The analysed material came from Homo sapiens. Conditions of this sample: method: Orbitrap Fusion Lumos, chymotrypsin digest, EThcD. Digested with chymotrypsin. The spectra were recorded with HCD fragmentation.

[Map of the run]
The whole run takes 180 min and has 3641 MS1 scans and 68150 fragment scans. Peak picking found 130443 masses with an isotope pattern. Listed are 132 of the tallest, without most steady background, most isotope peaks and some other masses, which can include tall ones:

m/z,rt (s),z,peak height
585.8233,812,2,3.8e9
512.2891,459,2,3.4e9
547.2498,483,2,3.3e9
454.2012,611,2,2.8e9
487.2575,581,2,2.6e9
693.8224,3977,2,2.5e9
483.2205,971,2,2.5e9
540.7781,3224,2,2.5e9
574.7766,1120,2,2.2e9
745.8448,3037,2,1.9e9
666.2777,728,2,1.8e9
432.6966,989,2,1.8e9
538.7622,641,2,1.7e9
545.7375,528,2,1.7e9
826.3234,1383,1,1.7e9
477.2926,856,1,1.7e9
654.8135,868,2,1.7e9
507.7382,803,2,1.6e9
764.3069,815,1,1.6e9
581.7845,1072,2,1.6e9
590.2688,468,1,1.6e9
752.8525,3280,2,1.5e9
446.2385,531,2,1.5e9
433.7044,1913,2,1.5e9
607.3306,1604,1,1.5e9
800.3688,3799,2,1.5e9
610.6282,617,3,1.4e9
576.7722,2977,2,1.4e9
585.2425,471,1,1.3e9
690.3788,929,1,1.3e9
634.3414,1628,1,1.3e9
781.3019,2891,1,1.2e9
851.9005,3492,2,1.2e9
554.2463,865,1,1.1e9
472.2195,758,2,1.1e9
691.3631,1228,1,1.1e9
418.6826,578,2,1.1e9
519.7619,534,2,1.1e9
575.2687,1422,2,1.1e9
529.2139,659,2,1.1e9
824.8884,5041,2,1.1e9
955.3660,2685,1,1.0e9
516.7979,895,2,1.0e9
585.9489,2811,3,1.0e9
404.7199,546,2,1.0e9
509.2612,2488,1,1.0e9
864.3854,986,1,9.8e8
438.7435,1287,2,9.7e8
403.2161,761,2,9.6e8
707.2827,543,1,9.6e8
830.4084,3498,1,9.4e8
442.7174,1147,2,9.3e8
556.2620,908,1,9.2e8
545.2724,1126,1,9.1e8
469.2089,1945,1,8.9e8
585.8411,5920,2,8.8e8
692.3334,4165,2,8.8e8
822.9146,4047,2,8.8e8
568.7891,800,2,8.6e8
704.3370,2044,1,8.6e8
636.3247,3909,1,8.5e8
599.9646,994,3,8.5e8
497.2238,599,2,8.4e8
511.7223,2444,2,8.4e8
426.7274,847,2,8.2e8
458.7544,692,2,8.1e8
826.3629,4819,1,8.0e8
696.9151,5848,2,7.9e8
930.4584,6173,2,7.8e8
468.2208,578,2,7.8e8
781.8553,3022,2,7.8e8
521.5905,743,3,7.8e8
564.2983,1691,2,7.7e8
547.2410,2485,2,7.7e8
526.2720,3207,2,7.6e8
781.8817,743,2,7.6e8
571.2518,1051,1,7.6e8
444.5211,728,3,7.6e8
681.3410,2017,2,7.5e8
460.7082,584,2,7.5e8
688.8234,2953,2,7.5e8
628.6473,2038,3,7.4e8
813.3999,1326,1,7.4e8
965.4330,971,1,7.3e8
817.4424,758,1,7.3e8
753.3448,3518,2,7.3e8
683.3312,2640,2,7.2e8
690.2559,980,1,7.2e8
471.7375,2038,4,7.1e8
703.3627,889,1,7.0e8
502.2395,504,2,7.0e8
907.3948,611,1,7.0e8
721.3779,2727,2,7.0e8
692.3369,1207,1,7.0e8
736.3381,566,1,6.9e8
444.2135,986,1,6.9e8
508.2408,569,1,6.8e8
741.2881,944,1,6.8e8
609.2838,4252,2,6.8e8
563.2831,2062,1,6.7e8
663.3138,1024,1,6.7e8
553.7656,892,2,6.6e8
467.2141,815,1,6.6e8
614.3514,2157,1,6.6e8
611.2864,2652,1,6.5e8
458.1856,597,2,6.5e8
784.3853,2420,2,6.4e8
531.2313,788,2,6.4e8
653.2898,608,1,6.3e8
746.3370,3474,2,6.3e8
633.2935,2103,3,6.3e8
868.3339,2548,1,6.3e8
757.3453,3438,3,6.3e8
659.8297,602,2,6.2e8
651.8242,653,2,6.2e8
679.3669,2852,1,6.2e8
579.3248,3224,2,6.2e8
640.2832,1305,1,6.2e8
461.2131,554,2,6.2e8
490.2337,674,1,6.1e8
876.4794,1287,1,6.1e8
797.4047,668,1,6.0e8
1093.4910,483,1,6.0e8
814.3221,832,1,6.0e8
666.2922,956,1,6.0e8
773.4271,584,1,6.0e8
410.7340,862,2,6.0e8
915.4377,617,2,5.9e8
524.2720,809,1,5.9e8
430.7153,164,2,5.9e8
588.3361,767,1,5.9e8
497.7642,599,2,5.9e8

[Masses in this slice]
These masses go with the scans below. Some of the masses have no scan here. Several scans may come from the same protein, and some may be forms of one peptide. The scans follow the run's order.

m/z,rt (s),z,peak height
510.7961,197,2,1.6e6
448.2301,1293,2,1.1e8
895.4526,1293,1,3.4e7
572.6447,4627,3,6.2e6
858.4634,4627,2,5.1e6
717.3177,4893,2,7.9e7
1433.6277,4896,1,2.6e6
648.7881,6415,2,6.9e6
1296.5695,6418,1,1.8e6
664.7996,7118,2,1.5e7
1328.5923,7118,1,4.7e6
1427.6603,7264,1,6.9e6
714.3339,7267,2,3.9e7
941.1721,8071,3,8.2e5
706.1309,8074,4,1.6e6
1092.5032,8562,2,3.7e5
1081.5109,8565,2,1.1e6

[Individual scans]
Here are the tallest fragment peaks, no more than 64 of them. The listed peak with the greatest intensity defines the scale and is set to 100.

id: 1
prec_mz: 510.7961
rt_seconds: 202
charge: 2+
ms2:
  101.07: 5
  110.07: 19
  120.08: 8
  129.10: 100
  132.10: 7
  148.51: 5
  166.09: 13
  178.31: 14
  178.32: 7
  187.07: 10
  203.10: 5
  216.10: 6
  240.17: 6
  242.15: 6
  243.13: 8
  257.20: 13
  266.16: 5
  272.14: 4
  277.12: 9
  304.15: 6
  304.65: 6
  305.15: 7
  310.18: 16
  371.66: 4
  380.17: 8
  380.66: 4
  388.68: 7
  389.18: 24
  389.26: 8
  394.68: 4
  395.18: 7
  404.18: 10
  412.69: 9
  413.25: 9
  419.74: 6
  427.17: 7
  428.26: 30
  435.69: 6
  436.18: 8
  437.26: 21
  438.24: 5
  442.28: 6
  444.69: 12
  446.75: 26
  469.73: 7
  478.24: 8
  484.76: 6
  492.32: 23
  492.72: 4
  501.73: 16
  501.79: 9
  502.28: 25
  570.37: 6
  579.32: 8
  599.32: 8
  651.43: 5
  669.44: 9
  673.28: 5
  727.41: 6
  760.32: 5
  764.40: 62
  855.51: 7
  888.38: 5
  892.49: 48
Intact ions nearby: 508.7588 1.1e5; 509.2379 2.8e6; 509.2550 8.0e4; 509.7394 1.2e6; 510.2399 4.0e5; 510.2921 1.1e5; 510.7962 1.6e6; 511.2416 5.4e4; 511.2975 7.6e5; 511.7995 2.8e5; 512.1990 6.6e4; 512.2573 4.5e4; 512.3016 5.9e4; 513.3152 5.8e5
Best match: KKGQKVGEF
Match probability: 99%
Other candidates: none
Source protein: Thioredoxin (TXN, P10599)
Assignments: 764.40 [y7]; 892.49 [y8]; 428.26 [b8^2+]; 446.75 [y8^2+]; 502.28 [prec-NH3^2+]; 257.20 [b2]; 166.09 [y1]; 413.25 [int(GQKV)]; 669.44 [b6]; 277.12 [y2-H2O]; 501.79 [prec-H2O^2+]; 579.32 [y5]; 120.08 [immonium F]; 855.51 [b8]; 442.28 [b4]; 419.74 [b8-NH3^2+]; 570.37 [b5]; 240.17 [b2-NH3]; 101.07 [immonium Q]; 438.24 [y8-NH3^2+]; 651.43 [b6-H2O]

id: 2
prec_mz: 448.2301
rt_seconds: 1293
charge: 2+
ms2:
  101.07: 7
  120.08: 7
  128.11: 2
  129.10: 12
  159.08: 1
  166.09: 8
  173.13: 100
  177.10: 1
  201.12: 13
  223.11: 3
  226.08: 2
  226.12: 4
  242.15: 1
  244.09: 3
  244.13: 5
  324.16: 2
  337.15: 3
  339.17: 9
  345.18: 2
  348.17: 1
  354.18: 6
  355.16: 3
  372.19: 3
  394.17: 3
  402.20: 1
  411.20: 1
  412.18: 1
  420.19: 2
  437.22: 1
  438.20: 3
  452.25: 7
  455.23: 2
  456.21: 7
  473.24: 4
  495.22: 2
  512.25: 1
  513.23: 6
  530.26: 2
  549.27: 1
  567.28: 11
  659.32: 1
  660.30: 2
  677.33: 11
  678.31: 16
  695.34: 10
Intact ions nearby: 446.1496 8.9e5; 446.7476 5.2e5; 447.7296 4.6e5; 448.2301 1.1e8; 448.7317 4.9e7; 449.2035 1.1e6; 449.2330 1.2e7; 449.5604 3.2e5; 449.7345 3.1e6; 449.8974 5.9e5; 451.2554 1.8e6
Best match: SLQDKTGF
Match probability: 99%
Other candidates: none
Source protein: Chymotrypsinogen A (P00766, Bos taurus) (or a close relative), a common contaminant
Assignments: 173.13 [a2]; 678.31 [y6-NH3]; 201.12 [b2]; 567.28 [y5]; 677.33 [y6-H2O]; 695.34 [y6]; 339.17 [y6-H2O^2+]; 166.09 [y1]; 452.25 [y4]; 101.07 [immonium Q]; 120.08 [immonium F]; 244.13 [int(DK)]; 473.24 [int(QDKT)]; 223.11 [y2]; 372.19 [int(QDK)]; 244.09 [int(QD)]; 324.16 [y3]; 345.18 [int(DKT)]; 549.27 [y5-H2O]; 242.15 [int(LQ)]; 159.08 [int(TG)]; 348.17 [y6^2+]; 402.20 [int(DKTG)]

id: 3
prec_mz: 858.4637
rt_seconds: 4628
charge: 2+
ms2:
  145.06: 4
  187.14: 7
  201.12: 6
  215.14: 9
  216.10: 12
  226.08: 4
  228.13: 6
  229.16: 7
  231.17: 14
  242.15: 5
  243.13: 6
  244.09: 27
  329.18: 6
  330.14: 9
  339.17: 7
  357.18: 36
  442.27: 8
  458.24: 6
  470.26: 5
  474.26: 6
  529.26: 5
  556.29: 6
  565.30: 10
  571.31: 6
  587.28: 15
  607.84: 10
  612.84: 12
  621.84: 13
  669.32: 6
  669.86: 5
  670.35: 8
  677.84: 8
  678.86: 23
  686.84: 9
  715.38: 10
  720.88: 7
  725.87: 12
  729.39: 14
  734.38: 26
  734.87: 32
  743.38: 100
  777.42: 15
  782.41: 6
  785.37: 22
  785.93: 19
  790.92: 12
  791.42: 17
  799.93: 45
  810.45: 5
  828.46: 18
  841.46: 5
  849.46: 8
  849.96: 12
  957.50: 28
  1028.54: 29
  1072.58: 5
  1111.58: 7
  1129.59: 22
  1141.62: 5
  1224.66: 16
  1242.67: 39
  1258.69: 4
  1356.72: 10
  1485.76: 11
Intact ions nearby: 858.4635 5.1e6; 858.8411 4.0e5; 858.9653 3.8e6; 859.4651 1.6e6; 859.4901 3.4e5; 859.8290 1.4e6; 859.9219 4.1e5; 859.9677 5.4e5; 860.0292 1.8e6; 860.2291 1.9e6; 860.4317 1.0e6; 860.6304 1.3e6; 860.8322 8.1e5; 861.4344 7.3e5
Best match: SGANKEKLEATINELV
Match probability: 99%
Other candidates: none
Source protein: Thioredoxin (TXN, P10599)
Assignments: 743.38 [b14^2+]; 799.93 [b15^2+]; 1242.67 [b12]; 357.18 [int(INE)]; 734.87 [b14-NH3^2+]; 1028.54 [b10]; 957.50 [b9]; 244.09 [int(NE)]; 734.38 [b14-H2O^2+]; 678.86 [b13^2+]; 1129.59 [b11]; 828.46 [b8]; 791.42 [b15-NH3^2+]; 1224.66 [b12-H2O]; 587.28 [b6]; 231.17 [y2]; 621.84 [b12^2+]; 216.10 [b3]; 849.96 [prec-NH3^2+]; 790.92 [b15-H2O^2+]; 612.84 [b12-H2O^2+]; 1485.76 [b14]; 565.30 [b11^2+]; 1356.72 [b13]; 715.38 [b7]; 330.14 [b4]; 215.14 [int(TI)]; 670.35 [b13-NH3^2+]; 849.46 [prec-H2O^2+]; 442.27 [int(KLEA)]; 1111.58 [b11-H2O]; 339.17 [int(INE-H2O)]; 187.14 [int(TI-CO)]; 329.18 [int(TIN)]; 243.13 [int(LE)]; 556.29 [b11-H2O^2+]; 228.13 [int(IN)]; 458.24 [b5]; 474.26 [y4]; 810.45 [b8-H2O]; 669.86 [b13-H2O^2+]; 470.26 [int(INEL)]; 1258.69 [y11]; 226.08 [int(NE-H2O)]; 145.06 [b2]

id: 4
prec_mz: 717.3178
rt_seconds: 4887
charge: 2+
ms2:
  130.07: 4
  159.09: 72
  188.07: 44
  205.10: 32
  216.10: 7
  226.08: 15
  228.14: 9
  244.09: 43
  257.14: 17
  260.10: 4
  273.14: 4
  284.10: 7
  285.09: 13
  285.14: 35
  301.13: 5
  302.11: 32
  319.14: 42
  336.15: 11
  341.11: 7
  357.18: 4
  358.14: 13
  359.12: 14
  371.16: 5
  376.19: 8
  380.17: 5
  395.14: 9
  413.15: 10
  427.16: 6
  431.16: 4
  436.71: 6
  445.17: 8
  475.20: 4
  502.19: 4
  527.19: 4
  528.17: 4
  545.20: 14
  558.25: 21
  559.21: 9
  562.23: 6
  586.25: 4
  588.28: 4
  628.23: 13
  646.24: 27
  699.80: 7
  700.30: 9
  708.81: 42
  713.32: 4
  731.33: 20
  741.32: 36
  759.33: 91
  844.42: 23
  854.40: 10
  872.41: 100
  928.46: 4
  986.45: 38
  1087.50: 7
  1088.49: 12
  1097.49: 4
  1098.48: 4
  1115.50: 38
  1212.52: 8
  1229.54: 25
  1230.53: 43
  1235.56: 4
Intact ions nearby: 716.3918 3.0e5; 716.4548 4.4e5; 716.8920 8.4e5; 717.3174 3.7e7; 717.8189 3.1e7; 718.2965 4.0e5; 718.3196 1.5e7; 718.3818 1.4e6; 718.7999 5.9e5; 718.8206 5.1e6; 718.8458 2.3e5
Best match: HFC(cam)GGSLINENW
Match probability: 99%
Other candidates: none
Source protein: Chymotrypsinogen A (P00766, Bos taurus), a common contaminant
Assignments: 872.41 [b8]; 759.33 [b7]; 159.09 [immonium W]; 244.09 [int(NE)]; 708.81 [prec-NH3^2+]; 319.14 [y2]; 1115.50 [b10]; 986.45 [b9]; 741.32 [b7-H2O]; 285.14 [b2]; 205.10 [y1]; 302.11 [y2-NH3]; 646.24 [b6]; 1229.54 [b11]; 844.42 [a8]; 558.25 [b10^2+]; 731.33 [a7]; 257.14 [a2]; 226.08 [int(NE-H2O)]; 545.20 [y4-NH3]; 628.23 [b6-H2O]; 358.14 [int(NEN)]; 854.40 [b8-H2O]; 559.21 [b5]; 228.14 [int(IN)]; 445.17 [b3]; 1212.52 [b11-NH3]; 216.10 [int(NE-CO)]; 1087.50 [a10]; 427.16 [b3-H2O]; 562.23 [y4]; 436.71 [b8^2+]; 371.16 [b7-H2O^2+]; 380.17 [b7^2+]; 301.13 [y2-H2O]; 1097.49 [b10-H2O]; 502.19 [b4]; 1098.48 [b10-NH3]; 431.16 [y3-NH3]; 357.18 [int(INE)]

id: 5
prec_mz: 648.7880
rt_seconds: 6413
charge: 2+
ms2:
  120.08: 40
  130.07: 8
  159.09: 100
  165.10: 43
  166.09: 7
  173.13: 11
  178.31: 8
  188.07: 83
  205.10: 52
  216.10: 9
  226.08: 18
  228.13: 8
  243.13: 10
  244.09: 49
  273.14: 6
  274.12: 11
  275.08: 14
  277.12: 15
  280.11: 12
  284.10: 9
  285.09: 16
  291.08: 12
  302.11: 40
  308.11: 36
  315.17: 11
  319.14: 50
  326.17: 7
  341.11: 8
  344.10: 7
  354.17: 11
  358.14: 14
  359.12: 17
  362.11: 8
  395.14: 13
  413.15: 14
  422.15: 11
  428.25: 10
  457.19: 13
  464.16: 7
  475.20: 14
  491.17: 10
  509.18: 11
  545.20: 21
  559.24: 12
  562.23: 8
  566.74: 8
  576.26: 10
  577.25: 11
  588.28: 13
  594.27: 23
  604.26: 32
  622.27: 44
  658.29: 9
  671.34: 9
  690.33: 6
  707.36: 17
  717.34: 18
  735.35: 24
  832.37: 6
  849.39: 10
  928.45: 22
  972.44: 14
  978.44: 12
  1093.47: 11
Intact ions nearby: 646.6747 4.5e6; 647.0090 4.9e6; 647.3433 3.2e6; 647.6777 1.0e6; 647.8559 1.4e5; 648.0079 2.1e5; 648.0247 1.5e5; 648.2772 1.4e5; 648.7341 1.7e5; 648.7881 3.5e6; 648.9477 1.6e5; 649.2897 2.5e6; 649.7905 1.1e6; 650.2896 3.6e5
Against scan 4, the neutral mass is about 137.06 Da lighter. Shared peaks include that scan's y1, y2 and y4. Moved by the same mass: scan 4's b3 to 308.11 (b2 here), b5 to 422.15 (b4 here), b6 to 509.18 (b5 here), b7 to 622.27 (b6 here), b8 to 735.35 (b7 here).
Best match: FC(cam)GGSLINENW
Match probability: 99%
Other candidates: none
Source protein: Chymotrypsinogen A (P00766, Bos taurus), a common contaminant
Assignments: 159.09 [immonium W]; 205.10 [y1]; 319.14 [y2]; 244.09 [int(NE)]; 622.27 [b6]; 120.08 [immonium F]; 302.11 [y2-NH3]; 308.11 [b2]; 604.26 [b6-H2O]; 735.35 [b7]; 594.27 [a6]; 545.20 [y4-NH3]; 717.34 [b7-H2O]; 226.08 [int(NE-H2O)]; 707.36 [a7]; 972.44 [y9-NH3]; 358.14 [int(NEN)]; 275.08 [int(C(cam)GG)]; 280.11 [a2]; 978.44 [b9]; 422.15 [b4]; 315.17 [int(GGSL)]; 509.18 [b5]; 491.17 [b5-H2O]; 849.39 [b8]; 428.25 [int(SLIN)]; 658.29 [y5-NH3]; 216.10 [int(NE-CO)]; 562.23 [y4]; 228.13 [int(IN)]; 362.11 [int(C(cam)GGS)]; 832.37 [b8-NH3]

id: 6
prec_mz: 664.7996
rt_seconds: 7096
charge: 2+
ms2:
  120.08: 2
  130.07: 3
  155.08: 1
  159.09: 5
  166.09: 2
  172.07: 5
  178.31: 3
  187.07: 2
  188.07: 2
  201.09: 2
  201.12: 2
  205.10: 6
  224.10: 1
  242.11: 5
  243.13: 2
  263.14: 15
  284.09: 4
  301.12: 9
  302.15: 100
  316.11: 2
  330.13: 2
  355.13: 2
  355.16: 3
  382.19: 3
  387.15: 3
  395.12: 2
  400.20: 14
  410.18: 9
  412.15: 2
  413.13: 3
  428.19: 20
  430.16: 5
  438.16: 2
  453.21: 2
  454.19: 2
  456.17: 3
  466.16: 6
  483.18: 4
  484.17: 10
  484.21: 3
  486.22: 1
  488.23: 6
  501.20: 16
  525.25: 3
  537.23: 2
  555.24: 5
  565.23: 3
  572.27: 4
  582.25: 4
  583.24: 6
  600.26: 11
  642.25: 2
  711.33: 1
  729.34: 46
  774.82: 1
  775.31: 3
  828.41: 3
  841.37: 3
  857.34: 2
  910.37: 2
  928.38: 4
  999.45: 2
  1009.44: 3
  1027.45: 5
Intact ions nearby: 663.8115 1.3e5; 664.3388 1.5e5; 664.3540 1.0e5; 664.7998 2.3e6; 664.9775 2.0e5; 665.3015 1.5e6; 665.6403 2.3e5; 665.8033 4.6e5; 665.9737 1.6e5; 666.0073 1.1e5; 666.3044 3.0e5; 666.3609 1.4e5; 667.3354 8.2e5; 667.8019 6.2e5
Best match: NGEEAVPGSWPW
Match probability: 99%
Other candidates: none
Source protein: Chymotrypsinogen A (P00766, Bos taurus), a common contaminant
Assignments: 302.15 [y2]; 729.34 [y6]; 428.19 [int(PGSW)]; 501.20 [b5]; 600.26 [b6]; 484.17 [b5-NH3]; 301.12 [b3]; 488.23 [y3]; 583.24 [b6-NH3]; 205.10 [y1]; 159.09 [immonium W]; 430.16 [b4]; 242.11 [int(PGS)]; 172.07 [b2]; 1027.45 [b10]; 483.18 [b5-H2O]; 572.27 [a6]; 284.09 [b3-NH3]; 582.25 [b6-H2O]; 413.13 [b4-NH3]; 841.37 [b9]; 525.25 [int(PGSWP)]; 1009.44 [b10-H2O]; 828.41 [y7]; 387.15 [int(GEEA)]; 187.07 [int(GE)]; 412.15 [b4-H2O]; 330.13 [int(EEA)]; 316.11 [int(GEE)]; 999.45 [a10]; 201.09 [int(EA)]; 224.10 [int(PGS-H2O)]; 711.33 [y6-H2O]; 155.08 [int(PG)]

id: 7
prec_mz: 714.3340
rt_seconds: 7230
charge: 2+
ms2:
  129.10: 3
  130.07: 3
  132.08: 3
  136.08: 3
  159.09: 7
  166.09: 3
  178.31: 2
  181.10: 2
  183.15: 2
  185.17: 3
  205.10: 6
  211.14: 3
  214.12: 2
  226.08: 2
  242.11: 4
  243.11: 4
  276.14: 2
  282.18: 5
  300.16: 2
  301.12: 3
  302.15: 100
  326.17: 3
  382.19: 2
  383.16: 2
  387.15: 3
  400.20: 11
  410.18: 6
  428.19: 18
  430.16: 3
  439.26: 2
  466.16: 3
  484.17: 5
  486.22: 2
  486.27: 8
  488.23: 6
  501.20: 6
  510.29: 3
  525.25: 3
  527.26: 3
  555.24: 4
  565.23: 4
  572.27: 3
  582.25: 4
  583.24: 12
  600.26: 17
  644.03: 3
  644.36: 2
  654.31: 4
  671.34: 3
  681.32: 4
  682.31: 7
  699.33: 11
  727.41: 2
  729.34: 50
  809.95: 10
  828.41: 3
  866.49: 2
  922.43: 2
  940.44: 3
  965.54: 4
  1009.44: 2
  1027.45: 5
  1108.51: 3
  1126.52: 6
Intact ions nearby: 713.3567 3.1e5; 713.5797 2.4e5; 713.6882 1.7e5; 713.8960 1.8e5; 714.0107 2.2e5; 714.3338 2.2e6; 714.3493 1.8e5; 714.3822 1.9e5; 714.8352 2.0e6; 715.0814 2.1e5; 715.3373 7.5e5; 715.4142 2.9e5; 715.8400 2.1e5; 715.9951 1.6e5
Compared with scan 6, the neutral mass is about 99.07 Da heavier. The peaks in common include scan 6's y1, y2, y3, y6 and y7. Shifted by that mass: that scan's b5 to 600.26 (b6 here), b6 to 699.33 (b7 here), b9 to 940.44 (b10 here), b10 to 1126.52 (b11 here).
Best match: VNGEEAVPGSWPW
Match probability: 99%
Other candidates: none
Source protein: Chymotrypsinogen A (P00766, Bos taurus), a common contaminant
Assignments: 302.15 [y2]; 729.34 [y6]; 428.19 [int(PGSW)]; 600.26 [b6]; 583.24 [b6-NH3]; 699.33 [b7]; 682.31 [b7-NH3]; 159.09 [immonium W]; 205.10 [y1]; 488.23 [y3]; 1126.52 [b11]; 681.32 [b7-H2O]; 242.11 [int(PGS)]; 582.25 [b6-H2O]; 430.16 [int(NGEE)]; 1108.51 [b11-H2O]; 301.12 [int(NGE)]; 671.34 [a7]; 572.27 [a6]; 828.41 [y7]; 387.15 [int(GEEA)]; 940.44 [b10]; 525.25 [int(PGSWP)]; 214.12 [b2]; 922.43 [b10-H2O]; 300.16 [int(EAV)]; 383.16 [b4-NH3]

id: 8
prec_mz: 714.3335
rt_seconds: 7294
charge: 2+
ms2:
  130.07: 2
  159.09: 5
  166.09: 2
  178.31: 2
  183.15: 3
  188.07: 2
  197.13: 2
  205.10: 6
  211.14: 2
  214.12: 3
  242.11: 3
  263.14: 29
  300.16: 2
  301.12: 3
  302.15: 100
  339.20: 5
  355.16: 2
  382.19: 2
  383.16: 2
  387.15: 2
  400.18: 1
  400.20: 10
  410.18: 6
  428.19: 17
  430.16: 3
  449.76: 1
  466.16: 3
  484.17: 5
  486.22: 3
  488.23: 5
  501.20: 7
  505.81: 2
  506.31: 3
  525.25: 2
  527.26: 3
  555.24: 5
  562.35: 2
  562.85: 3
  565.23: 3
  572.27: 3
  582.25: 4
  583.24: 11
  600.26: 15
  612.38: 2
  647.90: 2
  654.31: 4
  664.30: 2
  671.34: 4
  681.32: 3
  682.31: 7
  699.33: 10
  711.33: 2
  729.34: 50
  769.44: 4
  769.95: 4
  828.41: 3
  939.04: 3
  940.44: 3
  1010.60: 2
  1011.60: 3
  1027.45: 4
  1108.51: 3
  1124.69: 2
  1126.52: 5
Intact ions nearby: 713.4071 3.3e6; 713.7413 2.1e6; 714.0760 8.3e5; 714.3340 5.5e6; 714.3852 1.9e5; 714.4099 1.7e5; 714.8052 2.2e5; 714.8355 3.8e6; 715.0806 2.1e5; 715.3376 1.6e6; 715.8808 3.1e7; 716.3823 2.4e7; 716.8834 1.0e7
The same precursor as scan 7. Shared peaks include scan 7's b7, b10, b11, y1, y2, y3, y6 and y7.
Best match: VNGEEAVPGSWPW
Match probability: 99%
Other candidates: none
Source protein: Chymotrypsinogen A (P00766, Bos taurus), a common contaminant
Assignments: 302.15 [y2]; 729.34 [y6]; 428.19 [int(PGSW)]; 600.26 [b6]; 583.24 [b6-NH3]; 699.33 [b7]; 682.31 [b7-NH3]; 205.10 [y1]; 488.23 [y3]; 159.09 [immonium W]; 1126.52 [b11]; 582.25 [b6-H2O]; 671.34 [a7]; 1108.51 [b11-H2O]; 242.11 [int(PGS)]; 301.12 [int(NGE)]; 681.32 [b7-H2O]; 430.16 [int(NGEE)]; 572.27 [a6]; 828.41 [y7]; 214.12 [b2]; 940.44 [b10]; 525.25 [int(PGSWP)]; 387.15 [int(GEEA)]; 383.16 [b4-NH3]; 300.16 [int(EAV)]; 711.33 [y6-H2O]; 197.13 [int(VP)]; 400.18 [b4]

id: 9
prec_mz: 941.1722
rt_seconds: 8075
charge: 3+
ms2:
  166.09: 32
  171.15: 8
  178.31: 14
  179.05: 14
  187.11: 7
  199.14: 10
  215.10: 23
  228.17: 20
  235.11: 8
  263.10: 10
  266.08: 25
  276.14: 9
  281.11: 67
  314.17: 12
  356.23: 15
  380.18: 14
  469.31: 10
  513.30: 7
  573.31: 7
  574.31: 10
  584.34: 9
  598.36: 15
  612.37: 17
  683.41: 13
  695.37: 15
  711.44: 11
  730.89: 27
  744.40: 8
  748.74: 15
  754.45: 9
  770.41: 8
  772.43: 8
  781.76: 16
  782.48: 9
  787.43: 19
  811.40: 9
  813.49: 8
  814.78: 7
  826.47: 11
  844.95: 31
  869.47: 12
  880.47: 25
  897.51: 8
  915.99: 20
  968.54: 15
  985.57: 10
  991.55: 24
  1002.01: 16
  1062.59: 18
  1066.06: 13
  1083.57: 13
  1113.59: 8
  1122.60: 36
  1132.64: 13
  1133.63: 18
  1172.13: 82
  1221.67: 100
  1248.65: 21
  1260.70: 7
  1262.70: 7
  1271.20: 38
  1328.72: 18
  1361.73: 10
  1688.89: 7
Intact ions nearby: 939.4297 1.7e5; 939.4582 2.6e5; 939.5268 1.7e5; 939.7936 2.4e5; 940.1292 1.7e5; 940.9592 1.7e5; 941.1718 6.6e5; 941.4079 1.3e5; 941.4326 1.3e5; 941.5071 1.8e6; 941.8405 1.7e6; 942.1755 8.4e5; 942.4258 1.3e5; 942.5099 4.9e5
Best match: VKQIESKTAFQEALDAAGDKLVVVDF
Match probability: 99%
Other candidates: none
Source protein: Thioredoxin (TXN, P10599)
Assignments: 1221.67 [b23^2+]; 1172.13 [b22^2+]; 281.11 [y2]; 1271.20 [b24^2+]; 1122.60 [b21^2+]; 166.09 [y1]; 844.95 [b15^2+]; 730.89 [b13^2+]; 880.47 [b16^2+]; 991.55 [y9]; 215.10 [int(VD)]; 1248.65 [y12]; 915.99 [b17^2+]; 228.17 [b2]; 787.43 [b14^2+]; 1133.63 [y11]; 1328.72 [b25^2+]; 1062.59 [y10]; 1002.01 [b19^2+]; 356.23 [b3]; 598.36 [b5]; 968.54 [b9-NH3]; 695.37 [b12^2+]; 380.18 [y3]; 1132.64 [b10]; 1066.06 [b20^2+]; 314.17 [int(EAL)]; 985.57 [b9]; 1361.73 [y13]; 263.10 [y2-H2O]; 199.14 [int(VV)]; 469.31 [b4]; 276.14 [int(FQ)]; 813.49 [b7]; 171.15 [int(VV-CO)]; 1113.59 [b21-H2O^2+]; 897.51 [b8-NH3]; 1262.70 [b24-NH3^2+]; 1688.89 [b15]; 187.11 [int(VD-CO)]; 1260.70 [b11]

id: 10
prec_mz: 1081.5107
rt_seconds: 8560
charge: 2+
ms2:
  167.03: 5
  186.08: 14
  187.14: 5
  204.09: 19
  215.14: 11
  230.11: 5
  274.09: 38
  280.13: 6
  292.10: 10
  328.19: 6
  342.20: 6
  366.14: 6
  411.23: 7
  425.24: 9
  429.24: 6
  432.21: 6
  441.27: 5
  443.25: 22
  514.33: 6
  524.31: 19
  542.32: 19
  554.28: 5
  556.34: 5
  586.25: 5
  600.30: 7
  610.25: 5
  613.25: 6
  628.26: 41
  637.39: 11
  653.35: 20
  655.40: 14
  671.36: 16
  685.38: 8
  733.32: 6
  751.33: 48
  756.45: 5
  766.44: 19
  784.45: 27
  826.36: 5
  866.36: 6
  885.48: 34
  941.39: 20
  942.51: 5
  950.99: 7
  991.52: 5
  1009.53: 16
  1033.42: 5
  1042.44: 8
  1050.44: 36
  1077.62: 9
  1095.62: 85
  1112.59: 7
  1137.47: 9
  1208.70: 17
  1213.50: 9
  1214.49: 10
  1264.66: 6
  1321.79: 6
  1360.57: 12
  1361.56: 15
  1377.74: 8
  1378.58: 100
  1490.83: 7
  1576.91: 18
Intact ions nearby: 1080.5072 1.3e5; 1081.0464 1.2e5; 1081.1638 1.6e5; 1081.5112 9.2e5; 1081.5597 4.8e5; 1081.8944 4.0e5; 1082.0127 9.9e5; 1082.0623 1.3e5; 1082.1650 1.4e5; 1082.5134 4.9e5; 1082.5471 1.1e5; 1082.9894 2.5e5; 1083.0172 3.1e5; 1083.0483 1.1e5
Best match: TLLDVLEPGSSPSDPTDTGNF
Match probability: 99%
Other candidates: none
Source protein: Gasdermin-A (GSDMA, Q96QA5)
Assignments: 1378.58 [y14]; 751.33 [y7]; 1050.44 [y10]; 784.45 [b7]; 443.25 [b4]; 524.31 [b5-H2O]; 542.32 [b5]; 766.44 [b7-H2O]; 1361.56 [y14-NH3]; 655.40 [b6]; 1360.57 [y14-H2O]; 637.39 [b6-H2O]; 215.14 [b2]; 1137.47 [y11]; 425.24 [b4-H2O]; 1112.59 [b11]; 733.32 [y7-H2O]; 328.19 [int(LDV)]; 613.25 [int(PSDPTD)]; 342.20 [int(LLD)]; 866.36 [y8]; 514.33 [a5]; 280.13 [y2]; 586.25 [int(PTDTGN)]; 1033.42 [y10-NH3]; 441.27 [int(LLDV)]; 187.14 [a2]; 756.45 [a7]

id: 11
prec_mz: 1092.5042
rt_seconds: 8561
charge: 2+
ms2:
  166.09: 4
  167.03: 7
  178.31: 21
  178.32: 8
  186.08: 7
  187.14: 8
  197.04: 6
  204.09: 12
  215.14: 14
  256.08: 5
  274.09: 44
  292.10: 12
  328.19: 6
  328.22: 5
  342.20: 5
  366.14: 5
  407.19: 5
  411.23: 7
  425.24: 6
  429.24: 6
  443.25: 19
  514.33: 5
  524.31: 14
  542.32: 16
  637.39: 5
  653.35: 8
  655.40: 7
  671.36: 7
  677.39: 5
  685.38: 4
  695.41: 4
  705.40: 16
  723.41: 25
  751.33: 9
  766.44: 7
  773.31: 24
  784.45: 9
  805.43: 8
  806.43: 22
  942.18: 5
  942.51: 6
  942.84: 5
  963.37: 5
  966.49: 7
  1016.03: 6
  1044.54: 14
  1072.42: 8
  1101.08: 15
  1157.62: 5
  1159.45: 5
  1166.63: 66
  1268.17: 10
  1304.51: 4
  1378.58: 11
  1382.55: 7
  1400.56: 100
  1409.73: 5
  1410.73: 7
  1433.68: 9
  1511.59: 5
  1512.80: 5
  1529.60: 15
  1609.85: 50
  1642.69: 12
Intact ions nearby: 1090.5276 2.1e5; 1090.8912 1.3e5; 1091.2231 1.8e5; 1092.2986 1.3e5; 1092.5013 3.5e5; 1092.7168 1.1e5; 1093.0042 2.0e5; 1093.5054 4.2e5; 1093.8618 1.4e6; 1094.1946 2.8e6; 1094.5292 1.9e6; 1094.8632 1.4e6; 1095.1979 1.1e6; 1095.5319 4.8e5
Relative to scan 10, the neutral mass is about 21.99 Da heavier. Shared peaks include scan 10's b2, b4, b5, b6, b7 and y7. Moved by the same mass: that scan's y10 to 1072.42, y11 to 1159.45, y14 to 1400.56.
Best match: TLLDVLEPGSSPSDPTDTGNF, carrying a sodium ion in place of a proton (+21.982 Da) at an undetermined site
Match probability: 90%
Other candidates: none
Source protein: Gasdermin-A (GSDMA, Q96QA5)
Assignments: 1400.56 [y14]; 443.25 [b4]; 542.32 [b5]; 1529.60 [y15]; 215.14 [b2]; 524.31 [b5-H2O]; 1642.69 [y16]; 1433.68 [b14]; 784.45 [b7]; 751.33 [y7]; 187.14 [a2]; 1072.42 [y10]; 655.40 [b6]; 766.44 [b7-H2O]; 1382.55 [y14-H2O]; 425.24 [b4-H2O]; 328.19 [int(LDV)]; 637.39 [b6-H2O]; 1511.59 [y15-H2O]; 1159.45 [y11]; 514.33 [a5]; 328.22 [b3]; 342.20 [int(LLD)]; 166.09 [y1]

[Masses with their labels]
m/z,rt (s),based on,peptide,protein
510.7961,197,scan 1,KKGQKVGEF,TXN
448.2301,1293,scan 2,SLQDKTGF,"Chymotrypsinogen A (P00766) of Bos taurus (or a close relative), a contaminant"
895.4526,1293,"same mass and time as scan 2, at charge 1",SLQDKTGF,"Chymotrypsinogen A (P00766) of Bos taurus (or a close relative), a contaminant"
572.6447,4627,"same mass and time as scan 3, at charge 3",SGANKEKLEATINELV,TXN
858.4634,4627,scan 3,SGANKEKLEATINELV,TXN
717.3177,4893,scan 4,HFC(cam)GGSLINENW,"Chymotrypsinogen A (P00766) of Bos taurus, a contaminant"
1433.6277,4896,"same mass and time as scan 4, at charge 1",HFC(cam)GGSLINENW,"Chymotrypsinogen A (P00766) of Bos taurus, a contaminant"
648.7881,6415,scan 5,FC(cam)GGSLINENW,"Chymotrypsinogen A (P00766) of Bos taurus, a contaminant"
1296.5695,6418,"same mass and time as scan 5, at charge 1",FC(cam)GGSLINENW,"Chymotrypsinogen A (P00766) of Bos taurus, a contaminant"
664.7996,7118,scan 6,NGEEAVPGSWPW,"Chymotrypsinogen A (P00766) of Bos taurus, a contaminant"
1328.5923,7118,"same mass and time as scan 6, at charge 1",NGEEAVPGSWPW,"Chymotrypsinogen A (P00766) of Bos taurus, a contaminant"
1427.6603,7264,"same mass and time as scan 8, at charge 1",VNGEEAVPGSWPW,"Chymotrypsinogen A (P00766) of Bos taurus, a contaminant"
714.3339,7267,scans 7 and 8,VNGEEAVPGSWPW,"Chymotrypsinogen A (P00766) of Bos taurus, a contaminant"
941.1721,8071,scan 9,VKQIESKTAFQEALDAAGDKLVVVDF,TXN
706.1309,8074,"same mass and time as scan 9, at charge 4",VKQIESKTAFQEALDAAGDKLVVVDF,TXN
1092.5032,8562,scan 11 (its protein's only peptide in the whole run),"TLLDVLEPGSSPSDPTDTGNF plus a sodium ion in place of a proton (+21.982 Da), site not determined",GSDMA (rests on one peptide)
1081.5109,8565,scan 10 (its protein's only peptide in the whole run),TLLDVLEPGSSPSDPTDTGNF,GSDMA (rests on one peptide)

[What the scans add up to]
- Scans 1, 3 and 9: 3 peptides of Thioredoxin (TXN, P10599). These scans cover residues 2-27 and 81-105 of its 105 residues.
- Scans 2, 4, 5, 6, 7 and 8: 5 peptides of Chymotrypsinogen A (P00766, Bos taurus), a common contaminant. These scans cover residues 17-29 and 32-51 of its 245 residues. 1 of the peptides could also come from a close relative.